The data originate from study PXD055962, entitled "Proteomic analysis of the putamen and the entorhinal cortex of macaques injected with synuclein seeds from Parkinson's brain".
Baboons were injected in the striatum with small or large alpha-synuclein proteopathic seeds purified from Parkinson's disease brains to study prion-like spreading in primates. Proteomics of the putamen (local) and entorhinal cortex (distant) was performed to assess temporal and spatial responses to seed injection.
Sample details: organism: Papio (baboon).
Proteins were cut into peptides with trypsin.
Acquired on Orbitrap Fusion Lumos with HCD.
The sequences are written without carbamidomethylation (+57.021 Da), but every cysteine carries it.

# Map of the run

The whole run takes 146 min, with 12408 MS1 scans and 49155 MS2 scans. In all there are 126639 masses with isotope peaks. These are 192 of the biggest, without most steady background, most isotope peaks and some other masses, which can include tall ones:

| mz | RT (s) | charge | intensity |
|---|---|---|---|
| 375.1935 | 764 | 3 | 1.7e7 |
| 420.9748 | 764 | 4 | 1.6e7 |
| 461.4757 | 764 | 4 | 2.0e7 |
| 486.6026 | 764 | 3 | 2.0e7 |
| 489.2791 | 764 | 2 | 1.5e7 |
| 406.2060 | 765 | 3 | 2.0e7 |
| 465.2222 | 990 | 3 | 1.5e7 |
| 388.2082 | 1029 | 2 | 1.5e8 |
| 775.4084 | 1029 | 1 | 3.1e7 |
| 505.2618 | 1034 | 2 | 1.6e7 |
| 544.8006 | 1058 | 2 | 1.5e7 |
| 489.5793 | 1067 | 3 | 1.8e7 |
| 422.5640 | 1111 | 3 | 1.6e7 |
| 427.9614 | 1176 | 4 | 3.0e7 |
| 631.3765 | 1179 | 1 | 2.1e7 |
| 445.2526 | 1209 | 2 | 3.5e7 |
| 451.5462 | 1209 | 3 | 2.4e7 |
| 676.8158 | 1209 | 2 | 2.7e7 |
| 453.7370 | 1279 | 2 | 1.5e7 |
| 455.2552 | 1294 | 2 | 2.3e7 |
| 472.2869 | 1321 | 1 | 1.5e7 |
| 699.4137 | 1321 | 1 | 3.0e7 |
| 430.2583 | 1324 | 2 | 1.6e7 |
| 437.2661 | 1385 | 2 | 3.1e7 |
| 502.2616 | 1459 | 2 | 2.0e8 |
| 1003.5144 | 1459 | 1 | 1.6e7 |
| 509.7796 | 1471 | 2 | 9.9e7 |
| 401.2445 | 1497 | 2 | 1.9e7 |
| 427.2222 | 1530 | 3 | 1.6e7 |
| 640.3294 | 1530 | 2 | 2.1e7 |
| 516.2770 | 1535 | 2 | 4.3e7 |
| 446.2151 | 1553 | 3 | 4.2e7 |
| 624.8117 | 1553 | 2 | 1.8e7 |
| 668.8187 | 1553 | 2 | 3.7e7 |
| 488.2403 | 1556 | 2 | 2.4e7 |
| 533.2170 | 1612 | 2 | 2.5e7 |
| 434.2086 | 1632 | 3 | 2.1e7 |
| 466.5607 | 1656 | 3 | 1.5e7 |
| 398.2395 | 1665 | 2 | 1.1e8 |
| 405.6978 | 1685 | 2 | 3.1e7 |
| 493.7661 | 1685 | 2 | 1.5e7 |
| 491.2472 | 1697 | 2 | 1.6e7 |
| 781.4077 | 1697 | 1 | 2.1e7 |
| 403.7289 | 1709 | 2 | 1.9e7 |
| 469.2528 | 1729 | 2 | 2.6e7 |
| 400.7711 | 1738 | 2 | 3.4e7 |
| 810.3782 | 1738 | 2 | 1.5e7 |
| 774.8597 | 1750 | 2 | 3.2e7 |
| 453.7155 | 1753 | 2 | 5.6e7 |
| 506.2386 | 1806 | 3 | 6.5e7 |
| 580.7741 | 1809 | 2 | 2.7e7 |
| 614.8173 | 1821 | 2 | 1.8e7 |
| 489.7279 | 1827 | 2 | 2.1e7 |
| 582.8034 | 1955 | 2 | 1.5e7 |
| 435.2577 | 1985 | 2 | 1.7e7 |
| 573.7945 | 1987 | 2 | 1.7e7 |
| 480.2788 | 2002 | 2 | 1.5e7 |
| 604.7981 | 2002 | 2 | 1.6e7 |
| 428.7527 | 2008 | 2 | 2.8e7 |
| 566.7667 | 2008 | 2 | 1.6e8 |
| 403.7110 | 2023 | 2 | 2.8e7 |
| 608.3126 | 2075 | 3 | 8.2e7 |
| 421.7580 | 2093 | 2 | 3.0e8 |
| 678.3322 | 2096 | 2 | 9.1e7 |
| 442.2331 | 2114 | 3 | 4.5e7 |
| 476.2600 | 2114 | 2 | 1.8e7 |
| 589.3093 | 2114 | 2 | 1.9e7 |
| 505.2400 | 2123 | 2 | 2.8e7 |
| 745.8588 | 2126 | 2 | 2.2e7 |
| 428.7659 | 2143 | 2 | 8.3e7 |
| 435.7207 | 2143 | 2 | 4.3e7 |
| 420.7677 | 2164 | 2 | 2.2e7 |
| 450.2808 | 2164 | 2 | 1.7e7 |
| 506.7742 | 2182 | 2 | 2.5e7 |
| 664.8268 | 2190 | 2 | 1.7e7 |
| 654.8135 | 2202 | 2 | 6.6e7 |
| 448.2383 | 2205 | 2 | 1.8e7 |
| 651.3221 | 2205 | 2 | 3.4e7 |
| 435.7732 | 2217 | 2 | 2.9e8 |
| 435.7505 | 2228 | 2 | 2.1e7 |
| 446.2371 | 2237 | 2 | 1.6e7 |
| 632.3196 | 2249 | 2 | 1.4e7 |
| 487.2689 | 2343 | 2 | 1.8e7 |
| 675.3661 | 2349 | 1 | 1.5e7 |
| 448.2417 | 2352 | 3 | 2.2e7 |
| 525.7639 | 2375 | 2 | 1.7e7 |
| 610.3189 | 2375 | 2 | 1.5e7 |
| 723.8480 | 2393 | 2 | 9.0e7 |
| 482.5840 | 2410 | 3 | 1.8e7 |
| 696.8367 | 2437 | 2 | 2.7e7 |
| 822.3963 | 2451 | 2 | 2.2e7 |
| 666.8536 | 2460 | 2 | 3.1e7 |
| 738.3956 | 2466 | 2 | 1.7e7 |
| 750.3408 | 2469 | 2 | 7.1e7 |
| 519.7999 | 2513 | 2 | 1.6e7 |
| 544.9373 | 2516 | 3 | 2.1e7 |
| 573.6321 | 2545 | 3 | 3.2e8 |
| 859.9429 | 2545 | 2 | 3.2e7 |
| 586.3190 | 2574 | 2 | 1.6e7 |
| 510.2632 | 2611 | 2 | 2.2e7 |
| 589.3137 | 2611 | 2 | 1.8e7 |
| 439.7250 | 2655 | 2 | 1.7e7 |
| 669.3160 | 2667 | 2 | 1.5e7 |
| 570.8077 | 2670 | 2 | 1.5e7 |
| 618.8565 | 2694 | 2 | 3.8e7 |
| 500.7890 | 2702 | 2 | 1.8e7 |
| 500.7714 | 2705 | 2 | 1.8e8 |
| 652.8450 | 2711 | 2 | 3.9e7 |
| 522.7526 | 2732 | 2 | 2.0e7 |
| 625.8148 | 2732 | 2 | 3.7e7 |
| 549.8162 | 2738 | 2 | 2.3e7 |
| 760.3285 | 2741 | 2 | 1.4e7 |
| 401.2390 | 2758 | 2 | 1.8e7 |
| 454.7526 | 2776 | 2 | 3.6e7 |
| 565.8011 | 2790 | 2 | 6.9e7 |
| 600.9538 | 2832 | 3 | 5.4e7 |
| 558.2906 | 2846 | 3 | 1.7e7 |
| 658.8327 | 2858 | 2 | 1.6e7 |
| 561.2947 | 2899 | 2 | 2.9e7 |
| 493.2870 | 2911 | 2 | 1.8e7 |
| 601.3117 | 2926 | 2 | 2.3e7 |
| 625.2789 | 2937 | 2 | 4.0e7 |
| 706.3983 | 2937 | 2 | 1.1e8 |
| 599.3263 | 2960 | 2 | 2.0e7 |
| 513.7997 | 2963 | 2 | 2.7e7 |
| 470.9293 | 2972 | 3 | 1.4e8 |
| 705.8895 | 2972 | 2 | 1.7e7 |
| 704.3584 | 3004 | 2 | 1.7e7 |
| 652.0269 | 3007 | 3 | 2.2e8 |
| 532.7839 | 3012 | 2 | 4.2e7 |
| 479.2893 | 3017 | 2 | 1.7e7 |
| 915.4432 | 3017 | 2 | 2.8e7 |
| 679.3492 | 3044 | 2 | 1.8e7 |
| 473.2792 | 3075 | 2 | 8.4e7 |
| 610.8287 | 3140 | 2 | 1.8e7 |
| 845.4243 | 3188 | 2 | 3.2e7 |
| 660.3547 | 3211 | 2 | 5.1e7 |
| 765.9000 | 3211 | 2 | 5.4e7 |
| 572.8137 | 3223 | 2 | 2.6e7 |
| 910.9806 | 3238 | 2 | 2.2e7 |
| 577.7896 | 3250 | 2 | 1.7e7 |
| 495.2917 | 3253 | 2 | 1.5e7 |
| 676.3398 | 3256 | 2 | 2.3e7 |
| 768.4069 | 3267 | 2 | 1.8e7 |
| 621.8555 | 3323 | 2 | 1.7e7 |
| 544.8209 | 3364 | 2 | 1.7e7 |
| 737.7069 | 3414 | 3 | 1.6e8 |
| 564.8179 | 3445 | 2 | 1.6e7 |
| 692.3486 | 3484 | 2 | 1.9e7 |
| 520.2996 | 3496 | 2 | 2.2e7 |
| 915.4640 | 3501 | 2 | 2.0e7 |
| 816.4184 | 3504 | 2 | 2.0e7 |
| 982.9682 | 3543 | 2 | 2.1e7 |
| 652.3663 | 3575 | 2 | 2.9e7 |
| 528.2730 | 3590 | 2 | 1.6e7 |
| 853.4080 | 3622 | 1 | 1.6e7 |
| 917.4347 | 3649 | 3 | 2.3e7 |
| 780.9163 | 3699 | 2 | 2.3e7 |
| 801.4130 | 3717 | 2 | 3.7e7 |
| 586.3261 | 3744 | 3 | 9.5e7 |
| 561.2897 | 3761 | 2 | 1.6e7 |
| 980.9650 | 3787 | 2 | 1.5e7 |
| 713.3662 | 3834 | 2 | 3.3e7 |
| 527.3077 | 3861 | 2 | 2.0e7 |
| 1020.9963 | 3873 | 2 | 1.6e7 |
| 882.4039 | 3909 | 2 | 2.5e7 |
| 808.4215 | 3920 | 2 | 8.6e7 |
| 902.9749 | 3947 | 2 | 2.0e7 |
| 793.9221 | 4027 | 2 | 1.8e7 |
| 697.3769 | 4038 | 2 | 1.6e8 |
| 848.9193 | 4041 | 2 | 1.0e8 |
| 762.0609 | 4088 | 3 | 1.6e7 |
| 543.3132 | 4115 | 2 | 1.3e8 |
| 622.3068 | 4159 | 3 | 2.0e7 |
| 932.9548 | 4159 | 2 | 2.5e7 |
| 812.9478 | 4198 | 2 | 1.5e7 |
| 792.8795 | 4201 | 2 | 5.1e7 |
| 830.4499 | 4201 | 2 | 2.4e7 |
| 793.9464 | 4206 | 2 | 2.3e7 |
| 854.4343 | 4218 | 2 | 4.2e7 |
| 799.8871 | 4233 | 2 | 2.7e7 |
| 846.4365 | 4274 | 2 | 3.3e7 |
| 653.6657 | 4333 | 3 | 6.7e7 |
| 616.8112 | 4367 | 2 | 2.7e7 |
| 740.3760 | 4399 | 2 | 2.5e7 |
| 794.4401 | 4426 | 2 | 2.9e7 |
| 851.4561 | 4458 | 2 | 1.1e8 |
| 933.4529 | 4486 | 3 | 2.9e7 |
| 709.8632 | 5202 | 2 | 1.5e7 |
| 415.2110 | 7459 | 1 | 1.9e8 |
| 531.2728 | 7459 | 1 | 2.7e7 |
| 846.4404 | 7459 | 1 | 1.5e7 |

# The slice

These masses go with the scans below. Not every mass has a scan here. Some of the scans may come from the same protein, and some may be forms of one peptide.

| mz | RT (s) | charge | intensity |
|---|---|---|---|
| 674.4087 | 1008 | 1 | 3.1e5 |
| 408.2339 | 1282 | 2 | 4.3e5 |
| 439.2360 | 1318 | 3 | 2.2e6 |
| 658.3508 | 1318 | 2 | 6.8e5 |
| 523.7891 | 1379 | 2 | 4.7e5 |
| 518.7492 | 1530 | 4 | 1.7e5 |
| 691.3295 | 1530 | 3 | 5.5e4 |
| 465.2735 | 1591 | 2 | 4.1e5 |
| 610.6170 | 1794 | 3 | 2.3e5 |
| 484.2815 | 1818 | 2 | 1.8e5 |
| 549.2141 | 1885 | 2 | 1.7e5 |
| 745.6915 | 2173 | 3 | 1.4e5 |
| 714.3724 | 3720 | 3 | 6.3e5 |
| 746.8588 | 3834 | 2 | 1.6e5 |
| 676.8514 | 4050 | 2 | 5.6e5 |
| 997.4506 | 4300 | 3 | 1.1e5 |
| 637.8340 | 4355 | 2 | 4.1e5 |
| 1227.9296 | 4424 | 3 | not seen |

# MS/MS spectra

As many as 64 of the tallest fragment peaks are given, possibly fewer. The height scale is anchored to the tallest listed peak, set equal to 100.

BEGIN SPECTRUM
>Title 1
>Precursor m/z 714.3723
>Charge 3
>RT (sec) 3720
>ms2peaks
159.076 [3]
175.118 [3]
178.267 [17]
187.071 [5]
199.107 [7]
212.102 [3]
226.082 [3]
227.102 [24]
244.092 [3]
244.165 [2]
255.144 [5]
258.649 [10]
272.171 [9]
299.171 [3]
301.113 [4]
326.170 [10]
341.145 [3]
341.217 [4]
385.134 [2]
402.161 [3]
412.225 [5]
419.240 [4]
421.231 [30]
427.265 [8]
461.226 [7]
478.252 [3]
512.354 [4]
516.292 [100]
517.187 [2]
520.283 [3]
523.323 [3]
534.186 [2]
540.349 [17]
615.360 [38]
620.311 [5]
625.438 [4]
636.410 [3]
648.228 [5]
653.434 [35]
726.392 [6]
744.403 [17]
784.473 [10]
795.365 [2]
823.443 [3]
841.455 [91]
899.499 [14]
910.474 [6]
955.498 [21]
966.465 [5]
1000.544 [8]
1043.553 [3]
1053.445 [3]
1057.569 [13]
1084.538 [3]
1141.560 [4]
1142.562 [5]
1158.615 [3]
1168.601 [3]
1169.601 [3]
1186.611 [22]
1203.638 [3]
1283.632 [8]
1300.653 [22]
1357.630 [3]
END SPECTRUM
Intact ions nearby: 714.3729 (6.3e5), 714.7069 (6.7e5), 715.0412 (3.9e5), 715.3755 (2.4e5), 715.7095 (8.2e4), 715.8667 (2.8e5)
Top hit: KANILIMDTGENPEVPFPR - 99%
Marked peaks:
159.076,internal-TG
175.118,y1
187.071,internal-GE
199.107,internal-PE-CO
212.102,internal-NP
226.082,internal-EN-H2O
227.102,internal-PE
244.092,internal-EN
255.144,y2-NH3
258.649,y4^2+
272.171,y2
299.171,internal-ANI
301.113,internal-GEN
326.170,internal-PEV
341.145,internal-ENP
341.217,internal-NIL
402.161,internal-TGEN
412.225,y7-H2O^2+
419.240,y3
421.231,y7^2+
427.265,b4
478.252,y8^2+
512.354,a5
516.292,y4
520.283,b10-H2O^2+
523.323,b5-NH3
540.349,b5
615.360,y5
625.438,a6
636.410,b6-NH3
653.434,b6
726.392,y6-H2O
744.403,y6
784.473,b7
823.443,y7-H2O
841.455,y7
899.499,b8
955.498,y8
1000.544,b9
1057.569,b10
1084.538,y9
1141.560,y10
1142.562,y10 iso1
1158.615,a11
1168.601,b11-H2O
1169.601,b11-H2O iso1
1186.611,b11
1283.632,b12-NH3
1300.653,b12
1357.630,y12

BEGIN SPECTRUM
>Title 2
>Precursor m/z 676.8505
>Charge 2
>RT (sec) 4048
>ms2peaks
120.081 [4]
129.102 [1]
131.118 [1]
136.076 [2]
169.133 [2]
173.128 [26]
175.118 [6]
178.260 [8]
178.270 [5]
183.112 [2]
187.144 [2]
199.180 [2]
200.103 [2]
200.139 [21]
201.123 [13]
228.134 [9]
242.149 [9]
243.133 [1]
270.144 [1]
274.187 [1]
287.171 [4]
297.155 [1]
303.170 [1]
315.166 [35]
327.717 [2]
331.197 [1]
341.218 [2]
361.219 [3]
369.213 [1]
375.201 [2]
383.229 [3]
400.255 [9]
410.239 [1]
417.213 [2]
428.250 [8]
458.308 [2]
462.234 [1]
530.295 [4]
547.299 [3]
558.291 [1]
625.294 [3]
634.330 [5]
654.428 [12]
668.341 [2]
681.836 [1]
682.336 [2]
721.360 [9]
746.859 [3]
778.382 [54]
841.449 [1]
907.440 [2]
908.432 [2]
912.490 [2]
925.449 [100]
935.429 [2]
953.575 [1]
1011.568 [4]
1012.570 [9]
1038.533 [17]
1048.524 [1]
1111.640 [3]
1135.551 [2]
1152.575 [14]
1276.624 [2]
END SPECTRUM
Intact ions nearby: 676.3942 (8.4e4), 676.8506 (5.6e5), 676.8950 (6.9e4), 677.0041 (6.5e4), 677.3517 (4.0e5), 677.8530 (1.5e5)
Top hit: SLNIFGSSWSVR - 99%
Marked peaks:
120.081,imm(F)
173.128,a2
175.118,y1
183.112,b2-H2O
200.139,internal-LN-CO
201.123,b2
228.134,internal-LN
274.187,y2
287.171,a3
297.155,b3-H2O
315.166,b3
341.218,internal-LNI
361.219,y3
375.201,internal-NIF
400.255,a4
410.239,b4-H2O
428.250,b4
547.299,y4
558.291,b5-NH3
634.330,y5
668.341,p-NH3^2+
721.360,y6
778.382,y7
907.440,y8-H2O
908.432,y8-NH3
925.449,y8
1038.533,y9
1135.551,y10-NH3
1152.575,y10

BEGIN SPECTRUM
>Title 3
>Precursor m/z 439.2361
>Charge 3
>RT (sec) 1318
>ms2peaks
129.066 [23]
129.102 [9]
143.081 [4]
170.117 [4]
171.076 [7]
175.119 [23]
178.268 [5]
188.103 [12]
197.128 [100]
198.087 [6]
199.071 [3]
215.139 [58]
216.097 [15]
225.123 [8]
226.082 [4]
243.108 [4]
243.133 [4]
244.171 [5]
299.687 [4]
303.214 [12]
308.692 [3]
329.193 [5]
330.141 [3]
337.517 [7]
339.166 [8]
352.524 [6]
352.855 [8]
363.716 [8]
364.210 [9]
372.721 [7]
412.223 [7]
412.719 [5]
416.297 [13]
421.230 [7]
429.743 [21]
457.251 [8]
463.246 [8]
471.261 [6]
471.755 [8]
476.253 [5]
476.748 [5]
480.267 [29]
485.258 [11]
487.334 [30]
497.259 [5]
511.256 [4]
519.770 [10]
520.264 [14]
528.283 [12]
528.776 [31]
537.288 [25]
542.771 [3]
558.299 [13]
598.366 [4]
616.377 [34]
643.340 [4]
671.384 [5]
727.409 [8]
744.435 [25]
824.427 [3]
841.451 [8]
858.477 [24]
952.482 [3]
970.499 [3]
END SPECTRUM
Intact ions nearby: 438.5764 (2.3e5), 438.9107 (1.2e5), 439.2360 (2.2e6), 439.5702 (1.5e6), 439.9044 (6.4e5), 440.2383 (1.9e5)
Top hit: EINTNQEALKR - 99%
Marked peaks:
175.119,y1
188.103,internal-NT-CO
198.087,internal-NT-H2O
215.139,a2
216.097,internal-NT
225.123,b2-H2O
243.108,internal-NQ
243.133,b2
244.171,y4^2+
299.687,y5-H2O^2+
303.214,y2
308.692,y5^2+
330.141,internal-NTN
339.166,b3-H2O
363.716,y6-H2O^2+
364.210,y6-NH3^2+
372.721,y6^2+
416.297,y3
421.230,y7-NH3^2+
429.743,y7^2+
471.261,y8-H2O^2+
471.755,y8-NH3^2+
480.267,y8^2+
487.334,y4
528.283,y9-H2O^2+
528.776,y9-NH3^2+
537.288,y9^2+
598.366,y5-H2O
616.377,y5
727.409,y6-NH3
744.435,y6
841.451,y7-NH3
858.477,y7

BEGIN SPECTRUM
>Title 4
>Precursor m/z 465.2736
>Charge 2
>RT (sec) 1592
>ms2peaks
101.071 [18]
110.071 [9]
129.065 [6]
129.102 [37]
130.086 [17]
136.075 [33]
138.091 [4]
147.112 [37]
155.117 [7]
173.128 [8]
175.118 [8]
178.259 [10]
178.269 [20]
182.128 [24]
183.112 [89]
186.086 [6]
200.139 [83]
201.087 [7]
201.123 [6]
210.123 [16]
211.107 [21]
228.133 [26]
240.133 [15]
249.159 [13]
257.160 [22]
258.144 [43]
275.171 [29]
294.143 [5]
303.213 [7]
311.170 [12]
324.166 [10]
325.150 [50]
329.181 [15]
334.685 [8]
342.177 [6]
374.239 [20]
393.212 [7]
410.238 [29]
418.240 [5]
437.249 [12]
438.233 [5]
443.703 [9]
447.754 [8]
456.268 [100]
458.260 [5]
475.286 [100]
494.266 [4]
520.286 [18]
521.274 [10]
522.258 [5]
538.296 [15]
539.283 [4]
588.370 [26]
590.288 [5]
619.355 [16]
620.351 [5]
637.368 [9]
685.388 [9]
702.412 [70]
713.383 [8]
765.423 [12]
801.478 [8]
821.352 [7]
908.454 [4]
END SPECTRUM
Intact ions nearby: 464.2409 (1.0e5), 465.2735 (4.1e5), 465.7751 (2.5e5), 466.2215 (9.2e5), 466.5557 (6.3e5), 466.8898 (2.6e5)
Top hit: QVNITVQK - 99%
Marked peaks:
101.071,a1
129.102,y1-H2O
130.086,y1-NH3
147.112,y1
173.128,internal-TV-CO
183.112,internal-TV-H2O
200.139,a2
201.123,internal-TV
210.123,b2-H2O
211.107,b2-NH3
228.133,b2
257.160,y2-H2O
258.144,y2-NH3
275.171,y2
311.170,internal-NIT-H2O
324.166,b3-H2O
325.150,b3-NH3
329.181,internal-NIT
342.177,b3
374.239,y3
437.249,b4-H2O
438.233,b4-NH3
456.268,p-H2O^2+
458.260,y4-NH3
475.286,y4
538.296,b5-H2O
539.283,b5-NH3
588.370,y5
637.368,b6-H2O
685.388,y6-NH3
702.412,y6
765.423,b7-H2O
801.478,y7

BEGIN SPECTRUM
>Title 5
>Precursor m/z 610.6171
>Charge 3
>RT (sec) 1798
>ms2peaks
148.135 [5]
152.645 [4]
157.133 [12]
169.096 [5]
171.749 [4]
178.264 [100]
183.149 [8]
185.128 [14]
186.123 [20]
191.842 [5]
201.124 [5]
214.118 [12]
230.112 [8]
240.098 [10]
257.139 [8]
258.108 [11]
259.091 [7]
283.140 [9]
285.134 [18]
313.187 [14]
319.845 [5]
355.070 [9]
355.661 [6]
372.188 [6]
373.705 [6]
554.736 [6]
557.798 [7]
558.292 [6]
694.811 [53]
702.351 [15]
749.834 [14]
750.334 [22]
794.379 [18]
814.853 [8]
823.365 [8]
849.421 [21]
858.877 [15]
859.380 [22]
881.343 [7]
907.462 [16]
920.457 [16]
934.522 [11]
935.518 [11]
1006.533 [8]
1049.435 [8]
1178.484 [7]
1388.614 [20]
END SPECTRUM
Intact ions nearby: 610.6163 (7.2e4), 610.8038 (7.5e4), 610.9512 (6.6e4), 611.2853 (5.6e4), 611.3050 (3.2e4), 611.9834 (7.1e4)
Top hit: IAEQPLEEEEDEDRK - 90%
Marked peaks:
157.133,a2
185.128,b2
694.811,y11^2+
749.834,y12-H2O^2+
750.334,y12-H2O^2+ iso1
814.853,y13-NH3^2+
823.365,y13^2+
858.877,y14^2+
859.380,y14^2+ iso1
1049.435,y8
1178.484,y9
1388.614,y11
Probably co-isolated: AASAAFQENVGR [z=2] - b3 230.112, b5 372.188, y6 702.351, y7 849.421, y8 920.457

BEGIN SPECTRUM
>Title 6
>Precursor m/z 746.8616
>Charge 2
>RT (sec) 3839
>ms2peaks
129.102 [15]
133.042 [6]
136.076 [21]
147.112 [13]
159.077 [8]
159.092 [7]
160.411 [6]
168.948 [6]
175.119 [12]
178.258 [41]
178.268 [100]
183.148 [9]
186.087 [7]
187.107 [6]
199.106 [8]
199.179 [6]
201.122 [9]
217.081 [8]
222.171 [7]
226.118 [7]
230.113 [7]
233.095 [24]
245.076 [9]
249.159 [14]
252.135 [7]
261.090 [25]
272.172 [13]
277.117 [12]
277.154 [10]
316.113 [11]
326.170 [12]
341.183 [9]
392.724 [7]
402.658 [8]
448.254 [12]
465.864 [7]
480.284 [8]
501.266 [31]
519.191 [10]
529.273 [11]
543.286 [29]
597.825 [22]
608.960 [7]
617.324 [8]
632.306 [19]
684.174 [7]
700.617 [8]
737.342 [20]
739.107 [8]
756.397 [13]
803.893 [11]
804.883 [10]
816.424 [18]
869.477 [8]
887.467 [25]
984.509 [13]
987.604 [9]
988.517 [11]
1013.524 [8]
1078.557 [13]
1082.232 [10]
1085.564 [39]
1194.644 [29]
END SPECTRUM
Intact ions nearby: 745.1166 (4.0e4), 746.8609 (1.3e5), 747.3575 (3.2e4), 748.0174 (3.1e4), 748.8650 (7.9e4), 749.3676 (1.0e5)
Top hit: EMFPTAALMPGAEK - 99%
Marked peaks:
129.102,y1-H2O
147.112,y1
226.118,internal-PGA
233.095,a2
261.090,b2
341.183,internal-PTAA
501.266,y5
543.286,y11^2+
632.306,y6
816.424,y8
887.467,y9
988.517,y10
1085.564,y11

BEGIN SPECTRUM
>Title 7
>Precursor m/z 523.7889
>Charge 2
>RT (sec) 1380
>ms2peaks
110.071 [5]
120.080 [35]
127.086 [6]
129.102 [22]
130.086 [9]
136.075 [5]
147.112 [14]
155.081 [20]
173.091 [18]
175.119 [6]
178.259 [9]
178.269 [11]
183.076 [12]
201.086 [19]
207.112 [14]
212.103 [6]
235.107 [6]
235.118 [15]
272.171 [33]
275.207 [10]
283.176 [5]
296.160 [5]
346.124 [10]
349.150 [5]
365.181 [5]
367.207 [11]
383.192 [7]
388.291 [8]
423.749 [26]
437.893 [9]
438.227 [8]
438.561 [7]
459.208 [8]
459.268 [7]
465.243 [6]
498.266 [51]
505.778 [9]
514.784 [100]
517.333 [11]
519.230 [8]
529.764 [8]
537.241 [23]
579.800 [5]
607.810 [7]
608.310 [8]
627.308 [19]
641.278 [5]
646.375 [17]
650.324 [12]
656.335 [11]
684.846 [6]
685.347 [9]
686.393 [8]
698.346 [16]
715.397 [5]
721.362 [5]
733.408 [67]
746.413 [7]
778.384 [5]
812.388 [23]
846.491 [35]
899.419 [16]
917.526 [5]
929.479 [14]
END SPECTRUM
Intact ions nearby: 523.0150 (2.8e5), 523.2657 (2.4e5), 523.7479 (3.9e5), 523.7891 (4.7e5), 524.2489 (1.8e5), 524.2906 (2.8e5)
Top hit: EALSEEIKK - 99%
Marked peaks:
129.102,y1-H2O
130.086,y1-NH3
147.112,y1
173.091,a2
183.076,b2-H2O
201.086,b2
275.207,y2
296.160,b3-H2O
346.124,internal-SEE
367.207,y6^2+
383.192,b4-H2O
388.291,y3
423.749,y7^2+
459.208,internal-LSEE
459.268,y8^2+
514.784,p-H2O^2+
517.333,y4
641.278,b6-H2O
646.375,y5
715.397,y6-H2O
733.408,y6
846.491,y7
917.526,y8
Probably co-isolated: HPSSQLAGPGVEGGEGTQKPR [z=4] - y1 175.119, b2 235.118, y2 272.171, b5 537.241, b6 650.324, y6 686.393, b7 721.362, b8 778.384, y9 929.479

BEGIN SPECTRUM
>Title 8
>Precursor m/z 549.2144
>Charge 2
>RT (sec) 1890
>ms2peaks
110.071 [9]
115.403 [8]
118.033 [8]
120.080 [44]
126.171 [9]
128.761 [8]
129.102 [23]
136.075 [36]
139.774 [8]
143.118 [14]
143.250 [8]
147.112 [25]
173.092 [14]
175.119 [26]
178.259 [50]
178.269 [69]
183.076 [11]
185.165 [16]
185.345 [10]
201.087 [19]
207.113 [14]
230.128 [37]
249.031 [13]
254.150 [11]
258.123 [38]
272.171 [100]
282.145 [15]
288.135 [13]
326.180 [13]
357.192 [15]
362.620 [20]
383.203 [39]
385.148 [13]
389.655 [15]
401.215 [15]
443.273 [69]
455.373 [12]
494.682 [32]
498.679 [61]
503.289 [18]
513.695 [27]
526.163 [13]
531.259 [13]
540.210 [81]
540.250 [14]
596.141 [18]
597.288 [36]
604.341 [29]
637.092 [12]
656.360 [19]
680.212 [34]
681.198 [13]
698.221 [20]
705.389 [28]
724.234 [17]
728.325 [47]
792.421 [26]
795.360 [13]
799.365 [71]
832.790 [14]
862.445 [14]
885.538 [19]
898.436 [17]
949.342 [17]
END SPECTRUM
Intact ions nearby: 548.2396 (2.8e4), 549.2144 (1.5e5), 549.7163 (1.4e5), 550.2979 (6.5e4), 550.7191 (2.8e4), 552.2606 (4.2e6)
Top hit: no peptide assigned

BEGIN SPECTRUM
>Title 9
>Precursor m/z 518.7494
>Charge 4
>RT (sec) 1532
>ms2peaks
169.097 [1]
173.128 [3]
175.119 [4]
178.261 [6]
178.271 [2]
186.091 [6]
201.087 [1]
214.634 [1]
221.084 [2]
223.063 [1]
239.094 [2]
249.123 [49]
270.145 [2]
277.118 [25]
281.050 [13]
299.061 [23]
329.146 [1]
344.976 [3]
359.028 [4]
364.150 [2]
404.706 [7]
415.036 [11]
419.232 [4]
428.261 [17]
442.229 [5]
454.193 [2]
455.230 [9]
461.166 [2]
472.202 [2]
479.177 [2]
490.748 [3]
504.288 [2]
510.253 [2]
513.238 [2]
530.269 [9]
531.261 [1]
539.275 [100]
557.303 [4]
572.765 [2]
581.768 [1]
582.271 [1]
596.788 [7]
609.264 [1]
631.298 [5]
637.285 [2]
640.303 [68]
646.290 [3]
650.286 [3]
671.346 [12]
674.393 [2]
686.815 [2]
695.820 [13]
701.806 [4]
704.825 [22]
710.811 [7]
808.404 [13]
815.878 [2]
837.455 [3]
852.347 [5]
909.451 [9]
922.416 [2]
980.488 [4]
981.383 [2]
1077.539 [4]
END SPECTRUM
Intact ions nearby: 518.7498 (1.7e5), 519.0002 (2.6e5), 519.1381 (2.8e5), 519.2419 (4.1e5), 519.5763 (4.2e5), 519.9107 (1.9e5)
Top hit: IAEQPLEEEEDEDRKNK - 90%
Marked peaks:
329.146,internal-AEQ
442.229,b4
572.765,y9-H2O^2+
581.768,y9^2+
582.271,y9^2+ iso1
637.285,y10-H2O^2+
646.290,y10^2+
701.806,y11-H2O^2+
710.811,y11^2+
815.878,y13^2+
Probably co-isolated: FESDPATHNEPGVR [z=3] - y1 175.119, b2 277.118, b3 364.150, y4 428.261, b4 479.177, y5 557.303, y6 671.346, y7 808.404, y8 909.451, y9 980.488, y10 1077.539

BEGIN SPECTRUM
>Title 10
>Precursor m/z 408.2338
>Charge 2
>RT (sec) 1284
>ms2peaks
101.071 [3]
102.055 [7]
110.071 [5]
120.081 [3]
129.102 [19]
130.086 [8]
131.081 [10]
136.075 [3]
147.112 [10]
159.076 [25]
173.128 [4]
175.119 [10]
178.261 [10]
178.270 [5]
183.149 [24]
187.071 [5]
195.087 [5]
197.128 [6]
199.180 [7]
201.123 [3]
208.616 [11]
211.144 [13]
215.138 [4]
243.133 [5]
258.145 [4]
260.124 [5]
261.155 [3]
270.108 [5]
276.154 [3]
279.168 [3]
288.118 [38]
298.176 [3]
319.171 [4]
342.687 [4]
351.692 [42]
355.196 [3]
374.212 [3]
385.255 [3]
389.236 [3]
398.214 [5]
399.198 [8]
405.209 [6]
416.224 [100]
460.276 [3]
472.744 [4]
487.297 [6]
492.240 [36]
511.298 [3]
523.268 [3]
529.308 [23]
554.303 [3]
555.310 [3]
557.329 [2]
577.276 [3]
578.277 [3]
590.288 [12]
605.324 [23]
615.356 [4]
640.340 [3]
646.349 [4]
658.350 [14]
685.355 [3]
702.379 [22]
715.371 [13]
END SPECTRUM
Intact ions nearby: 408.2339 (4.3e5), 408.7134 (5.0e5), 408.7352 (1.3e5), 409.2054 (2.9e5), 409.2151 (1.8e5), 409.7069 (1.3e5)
Top hit: IPLSGSNK - 99%
Marked peaks:
129.102,y1-H2O
130.086,y1-NH3
147.112,y1
183.149,a2
211.144,b2
258.145,internal-LSG
261.155,y2
298.176,internal-PLS
342.687,y7-H2O^2+
351.692,y7^2+
355.196,internal-PLSG
405.209,y4
492.240,y5
555.310,b6
605.324,y6
685.355,y7-NH3
702.379,y7
Probably co-isolated: TGELPGSR [z=2] - b2 159.076, y1 175.119, b3 288.118, y3 319.171, y4 416.224, y5 529.308, y6 658.350, y7 715.371

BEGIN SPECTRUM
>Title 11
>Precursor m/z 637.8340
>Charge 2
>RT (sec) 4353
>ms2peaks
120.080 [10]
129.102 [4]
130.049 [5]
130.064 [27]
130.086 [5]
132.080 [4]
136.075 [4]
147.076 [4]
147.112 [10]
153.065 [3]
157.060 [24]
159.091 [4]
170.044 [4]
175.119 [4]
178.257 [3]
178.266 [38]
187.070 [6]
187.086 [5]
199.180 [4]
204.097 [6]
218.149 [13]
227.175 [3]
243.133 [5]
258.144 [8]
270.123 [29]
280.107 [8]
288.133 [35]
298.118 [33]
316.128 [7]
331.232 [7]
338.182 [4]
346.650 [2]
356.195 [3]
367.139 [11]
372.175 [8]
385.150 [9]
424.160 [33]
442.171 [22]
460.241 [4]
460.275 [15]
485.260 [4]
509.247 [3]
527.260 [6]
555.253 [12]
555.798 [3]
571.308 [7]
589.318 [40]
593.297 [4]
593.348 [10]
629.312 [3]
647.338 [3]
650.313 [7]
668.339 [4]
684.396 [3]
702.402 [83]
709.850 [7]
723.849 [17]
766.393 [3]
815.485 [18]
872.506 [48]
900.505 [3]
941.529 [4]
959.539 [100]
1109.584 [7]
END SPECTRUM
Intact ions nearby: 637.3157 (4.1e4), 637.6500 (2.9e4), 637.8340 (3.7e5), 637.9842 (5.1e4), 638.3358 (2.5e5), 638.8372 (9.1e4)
Top hit: EWSGLLEELAK - 99%
Marked peaks:
129.102,y1-H2O
130.086,y1-NH3
147.112,y1
159.091,imm(W)
199.180,internal-LL-CO
218.149,y2
227.175,internal-LL
243.133,internal-LE
258.144,internal-SGL
288.133,a2
298.118,b2-H2O
316.128,b2
331.232,y3
372.175,internal-LEE
385.150,b3-H2O
442.171,b4-H2O
460.275,y4
485.260,internal-LLEE
555.253,b5-H2O
571.308,y5-H2O
589.318,y5
668.339,b6-H2O
684.396,y6-H2O
702.402,y6
815.485,y7
872.506,y8
941.529,y9-H2O
959.539,y9

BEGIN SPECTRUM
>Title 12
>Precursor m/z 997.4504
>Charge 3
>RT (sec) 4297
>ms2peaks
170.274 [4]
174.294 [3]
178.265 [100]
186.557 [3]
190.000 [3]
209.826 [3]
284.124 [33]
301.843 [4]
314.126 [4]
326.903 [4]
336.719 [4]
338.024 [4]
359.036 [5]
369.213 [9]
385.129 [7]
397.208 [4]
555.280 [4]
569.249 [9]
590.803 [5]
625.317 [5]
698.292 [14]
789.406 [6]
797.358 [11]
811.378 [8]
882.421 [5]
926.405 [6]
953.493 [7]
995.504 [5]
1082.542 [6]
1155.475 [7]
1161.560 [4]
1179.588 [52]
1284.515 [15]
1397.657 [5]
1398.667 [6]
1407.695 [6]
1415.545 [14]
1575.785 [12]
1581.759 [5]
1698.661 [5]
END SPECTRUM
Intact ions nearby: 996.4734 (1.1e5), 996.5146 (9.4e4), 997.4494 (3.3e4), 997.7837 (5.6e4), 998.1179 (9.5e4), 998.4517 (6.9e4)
Top hit: SHCLAEVENDEMPADLPSLAADYVESK - 99%
Marked peaks:
284.124,internal-PAD
369.213,internal-PSLA
385.129,b3
397.208,internal-PADL
555.280,internal-PSLAAD
569.249,b5
625.317,y5
698.292,b6
797.358,b7
811.378,y7
882.421,y8
926.405,b8
995.504,y9
1082.542,y10
1155.475,b10
1161.560,y11-H2O
1179.588,y11
1284.515,b11
1407.695,y13
1415.545,b12
1575.785,y15
1698.661,b15

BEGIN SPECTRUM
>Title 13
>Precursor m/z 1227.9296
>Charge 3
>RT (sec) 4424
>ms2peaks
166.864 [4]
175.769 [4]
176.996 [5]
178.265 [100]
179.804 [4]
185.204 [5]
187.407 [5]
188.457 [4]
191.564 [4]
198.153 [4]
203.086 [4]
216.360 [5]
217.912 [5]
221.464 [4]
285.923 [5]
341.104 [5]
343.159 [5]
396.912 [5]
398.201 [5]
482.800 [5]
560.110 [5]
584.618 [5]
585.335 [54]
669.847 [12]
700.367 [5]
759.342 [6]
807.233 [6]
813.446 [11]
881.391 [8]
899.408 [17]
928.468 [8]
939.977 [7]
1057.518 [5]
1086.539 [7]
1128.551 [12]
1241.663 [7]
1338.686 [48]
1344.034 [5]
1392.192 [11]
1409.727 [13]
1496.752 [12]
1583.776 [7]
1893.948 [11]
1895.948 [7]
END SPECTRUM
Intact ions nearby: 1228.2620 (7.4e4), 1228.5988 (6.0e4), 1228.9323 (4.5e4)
Top hit: AEPTPSASSAPPASSLYSSPVNSSAPLAEDIDPELAR - 90%
Marked peaks:
343.159,internal-PSAS
398.201,internal-SPVN
585.335,y5
669.847,y12^2+
700.367,y6
813.446,y7
881.391,b10-H2O
899.408,b10
928.468,y8
1057.518,y9
1128.551,y10
1338.686,y12
1392.192,y27^2+
1409.727,y13
1496.752,y14
1583.776,y15
1893.948,y18

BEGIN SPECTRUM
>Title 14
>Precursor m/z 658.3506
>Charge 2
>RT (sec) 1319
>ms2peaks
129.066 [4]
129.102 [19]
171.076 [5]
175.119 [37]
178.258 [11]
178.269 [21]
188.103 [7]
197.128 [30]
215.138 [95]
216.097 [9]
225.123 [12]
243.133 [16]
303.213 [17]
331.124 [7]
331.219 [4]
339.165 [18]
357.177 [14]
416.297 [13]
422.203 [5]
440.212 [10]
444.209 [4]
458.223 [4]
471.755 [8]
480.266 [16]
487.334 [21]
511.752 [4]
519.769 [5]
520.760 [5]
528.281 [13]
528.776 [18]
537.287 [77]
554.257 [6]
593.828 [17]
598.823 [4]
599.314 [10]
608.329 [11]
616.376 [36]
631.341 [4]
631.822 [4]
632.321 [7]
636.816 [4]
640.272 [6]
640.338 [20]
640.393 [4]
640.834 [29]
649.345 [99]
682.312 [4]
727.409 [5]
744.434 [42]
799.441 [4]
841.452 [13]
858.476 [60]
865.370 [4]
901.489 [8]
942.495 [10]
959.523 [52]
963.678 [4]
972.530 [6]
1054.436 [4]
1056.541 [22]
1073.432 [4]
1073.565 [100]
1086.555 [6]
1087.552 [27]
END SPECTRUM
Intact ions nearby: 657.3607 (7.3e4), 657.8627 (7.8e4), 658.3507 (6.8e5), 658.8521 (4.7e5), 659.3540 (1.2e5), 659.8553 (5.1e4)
Same neutral mass as scan 3, at another charge and at about the same time. The peaks in common include scan 3's y2, y3, y4, y5, y6, y7, y8^2+ and y9^2+.
Top hit: EINTNQEALKR - 99%
Marked peaks:
175.119,y1
188.103,internal-NT-CO
215.138,a2
216.097,internal-NT
225.123,b2-H2O
243.133,b2
303.213,y2
339.165,b3-H2O
357.177,b3
416.297,y3
440.212,b4-H2O
458.223,b4
471.755,y8-NH3^2+
480.266,y8^2+
487.334,y4
528.281,y9-H2O^2+
528.776,y9-NH3^2+
537.287,y9^2+
554.257,b5-H2O
593.828,y10^2+
616.376,y5
649.345,p-H2O^2+
682.312,b6-H2O
727.409,y6-NH3
744.434,y6
841.452,y7-NH3
858.476,y7
942.495,y8-NH3
959.523,y8
1056.541,y9-NH3
1073.565,y9

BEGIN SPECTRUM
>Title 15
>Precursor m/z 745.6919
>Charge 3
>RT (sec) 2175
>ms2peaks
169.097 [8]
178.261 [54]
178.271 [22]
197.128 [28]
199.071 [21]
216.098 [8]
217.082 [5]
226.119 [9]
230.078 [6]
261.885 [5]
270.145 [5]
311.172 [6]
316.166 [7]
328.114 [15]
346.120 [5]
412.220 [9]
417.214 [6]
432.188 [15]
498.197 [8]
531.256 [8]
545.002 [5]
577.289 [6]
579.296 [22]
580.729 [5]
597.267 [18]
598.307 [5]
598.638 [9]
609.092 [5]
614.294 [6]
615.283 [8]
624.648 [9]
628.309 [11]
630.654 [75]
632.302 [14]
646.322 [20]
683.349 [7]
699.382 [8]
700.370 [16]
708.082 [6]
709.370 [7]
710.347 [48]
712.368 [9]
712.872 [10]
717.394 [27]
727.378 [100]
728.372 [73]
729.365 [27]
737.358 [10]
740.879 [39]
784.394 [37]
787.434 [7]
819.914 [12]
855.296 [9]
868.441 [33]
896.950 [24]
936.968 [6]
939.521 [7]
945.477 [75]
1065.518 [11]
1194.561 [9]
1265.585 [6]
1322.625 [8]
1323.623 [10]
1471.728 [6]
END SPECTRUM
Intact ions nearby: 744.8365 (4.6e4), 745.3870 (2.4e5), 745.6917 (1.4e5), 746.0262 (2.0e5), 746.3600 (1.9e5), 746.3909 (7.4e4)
Top hit: DTEPGPASGGTLGPSGEEAPRPR - 90%
Marked peaks:
199.071,b2-H2O
216.098,internal-ASG
217.082,b2
226.119,internal-GPA
328.114,b3-H2O
630.654,y20^3+
712.368,y14^2+
712.872,y14^2+ iso1
740.879,y15^2+
784.394,y16^2+
819.914,y17^2+
868.441,y18^2+
896.950,y19^2+
936.968,y20-NH3^2+
945.477,y20^2+

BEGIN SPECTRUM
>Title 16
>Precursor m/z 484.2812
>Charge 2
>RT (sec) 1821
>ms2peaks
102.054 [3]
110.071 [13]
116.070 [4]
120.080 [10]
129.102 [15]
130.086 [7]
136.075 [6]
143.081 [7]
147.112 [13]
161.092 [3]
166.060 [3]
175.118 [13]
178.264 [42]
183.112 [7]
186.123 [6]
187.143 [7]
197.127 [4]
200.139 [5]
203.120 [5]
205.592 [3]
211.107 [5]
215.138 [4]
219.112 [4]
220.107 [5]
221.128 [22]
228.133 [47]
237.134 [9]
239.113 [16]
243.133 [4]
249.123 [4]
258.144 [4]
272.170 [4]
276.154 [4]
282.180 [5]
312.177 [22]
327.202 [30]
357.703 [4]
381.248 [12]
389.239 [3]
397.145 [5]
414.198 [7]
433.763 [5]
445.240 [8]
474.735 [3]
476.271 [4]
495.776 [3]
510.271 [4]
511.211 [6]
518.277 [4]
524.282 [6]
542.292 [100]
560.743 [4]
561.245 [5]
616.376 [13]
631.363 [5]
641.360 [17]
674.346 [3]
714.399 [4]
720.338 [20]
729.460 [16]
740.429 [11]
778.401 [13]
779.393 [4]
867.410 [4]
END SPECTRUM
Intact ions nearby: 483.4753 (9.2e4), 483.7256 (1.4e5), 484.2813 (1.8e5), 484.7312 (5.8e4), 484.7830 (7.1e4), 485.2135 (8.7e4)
Top hit: LNVVPPSNK - 99%
Marked peaks:
129.102,y1-H2O
130.086,y1-NH3
147.112,y1
197.127,internal-VP
200.139,a2
211.107,b2-NH3
228.133,b2
312.177,y6-H2O^2+
327.202,b3
445.240,y4
524.282,y5-H2O
542.292,y5
641.360,y6
740.429,y7

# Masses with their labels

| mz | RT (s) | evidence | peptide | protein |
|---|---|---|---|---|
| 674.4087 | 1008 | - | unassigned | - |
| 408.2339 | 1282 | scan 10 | IPLSGSNK | ERMN |
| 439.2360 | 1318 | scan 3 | EINTNQEALKR | ATP6V0A1 |
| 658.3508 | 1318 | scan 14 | EINTNQEALKR | ATP6V0A1 |
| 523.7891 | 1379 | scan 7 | EALSEEIKK | Guanylate kinase (A0A096MP41) |
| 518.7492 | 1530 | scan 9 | IAEQPLEEEEDEDRKNK | ERMN |
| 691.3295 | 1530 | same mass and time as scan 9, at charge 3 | IAEQPLEEEEDEDRKNK | ERMN |
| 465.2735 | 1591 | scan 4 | QVNITVQK | HACD3 |
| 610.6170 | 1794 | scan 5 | IAEQPLEEEEDEDRK | ERMN |
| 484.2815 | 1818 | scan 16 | LNVVPPSNK | CXADR |
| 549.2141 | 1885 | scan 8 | unassigned | - |
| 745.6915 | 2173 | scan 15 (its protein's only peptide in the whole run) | DTEPGPASGGTLGPSGEEAPRPR | MTSS2 (rests on one peptide) |
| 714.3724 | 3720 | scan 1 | KANILIMDTGENPEVPFPR | ATP6V0A1 |
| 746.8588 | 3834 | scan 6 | EMFPTAALMPGAEK | PUDP |
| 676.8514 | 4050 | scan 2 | SLNIFGSSWSVR | ATP6V0A1 |
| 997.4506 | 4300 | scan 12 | SHCLAEVENDEMPADLPSLAADYVESK | ALB |
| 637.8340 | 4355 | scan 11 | EWSGLLEELAK | PFKP |
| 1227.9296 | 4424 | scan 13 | AEPTPSASSAPPASSLYSSPVNSSAPLAEDIDPELAR | HGS |

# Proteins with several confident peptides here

- Scans 1, 2, 3 and 14: 3 peptides of V-type proton ATPase subunit a (ATP6V0A1, A0A096P5T1, Papio anubis). These scans cover residues 74-92, 110-120 and 471-482 of its 837 residues.
- Scans 5, 9 and 10: 3 peptides of Ermin (ERMN, A0A096MV43, Papio anubis). These scans cover residues 126-133 and 141-157 of its 289 residues.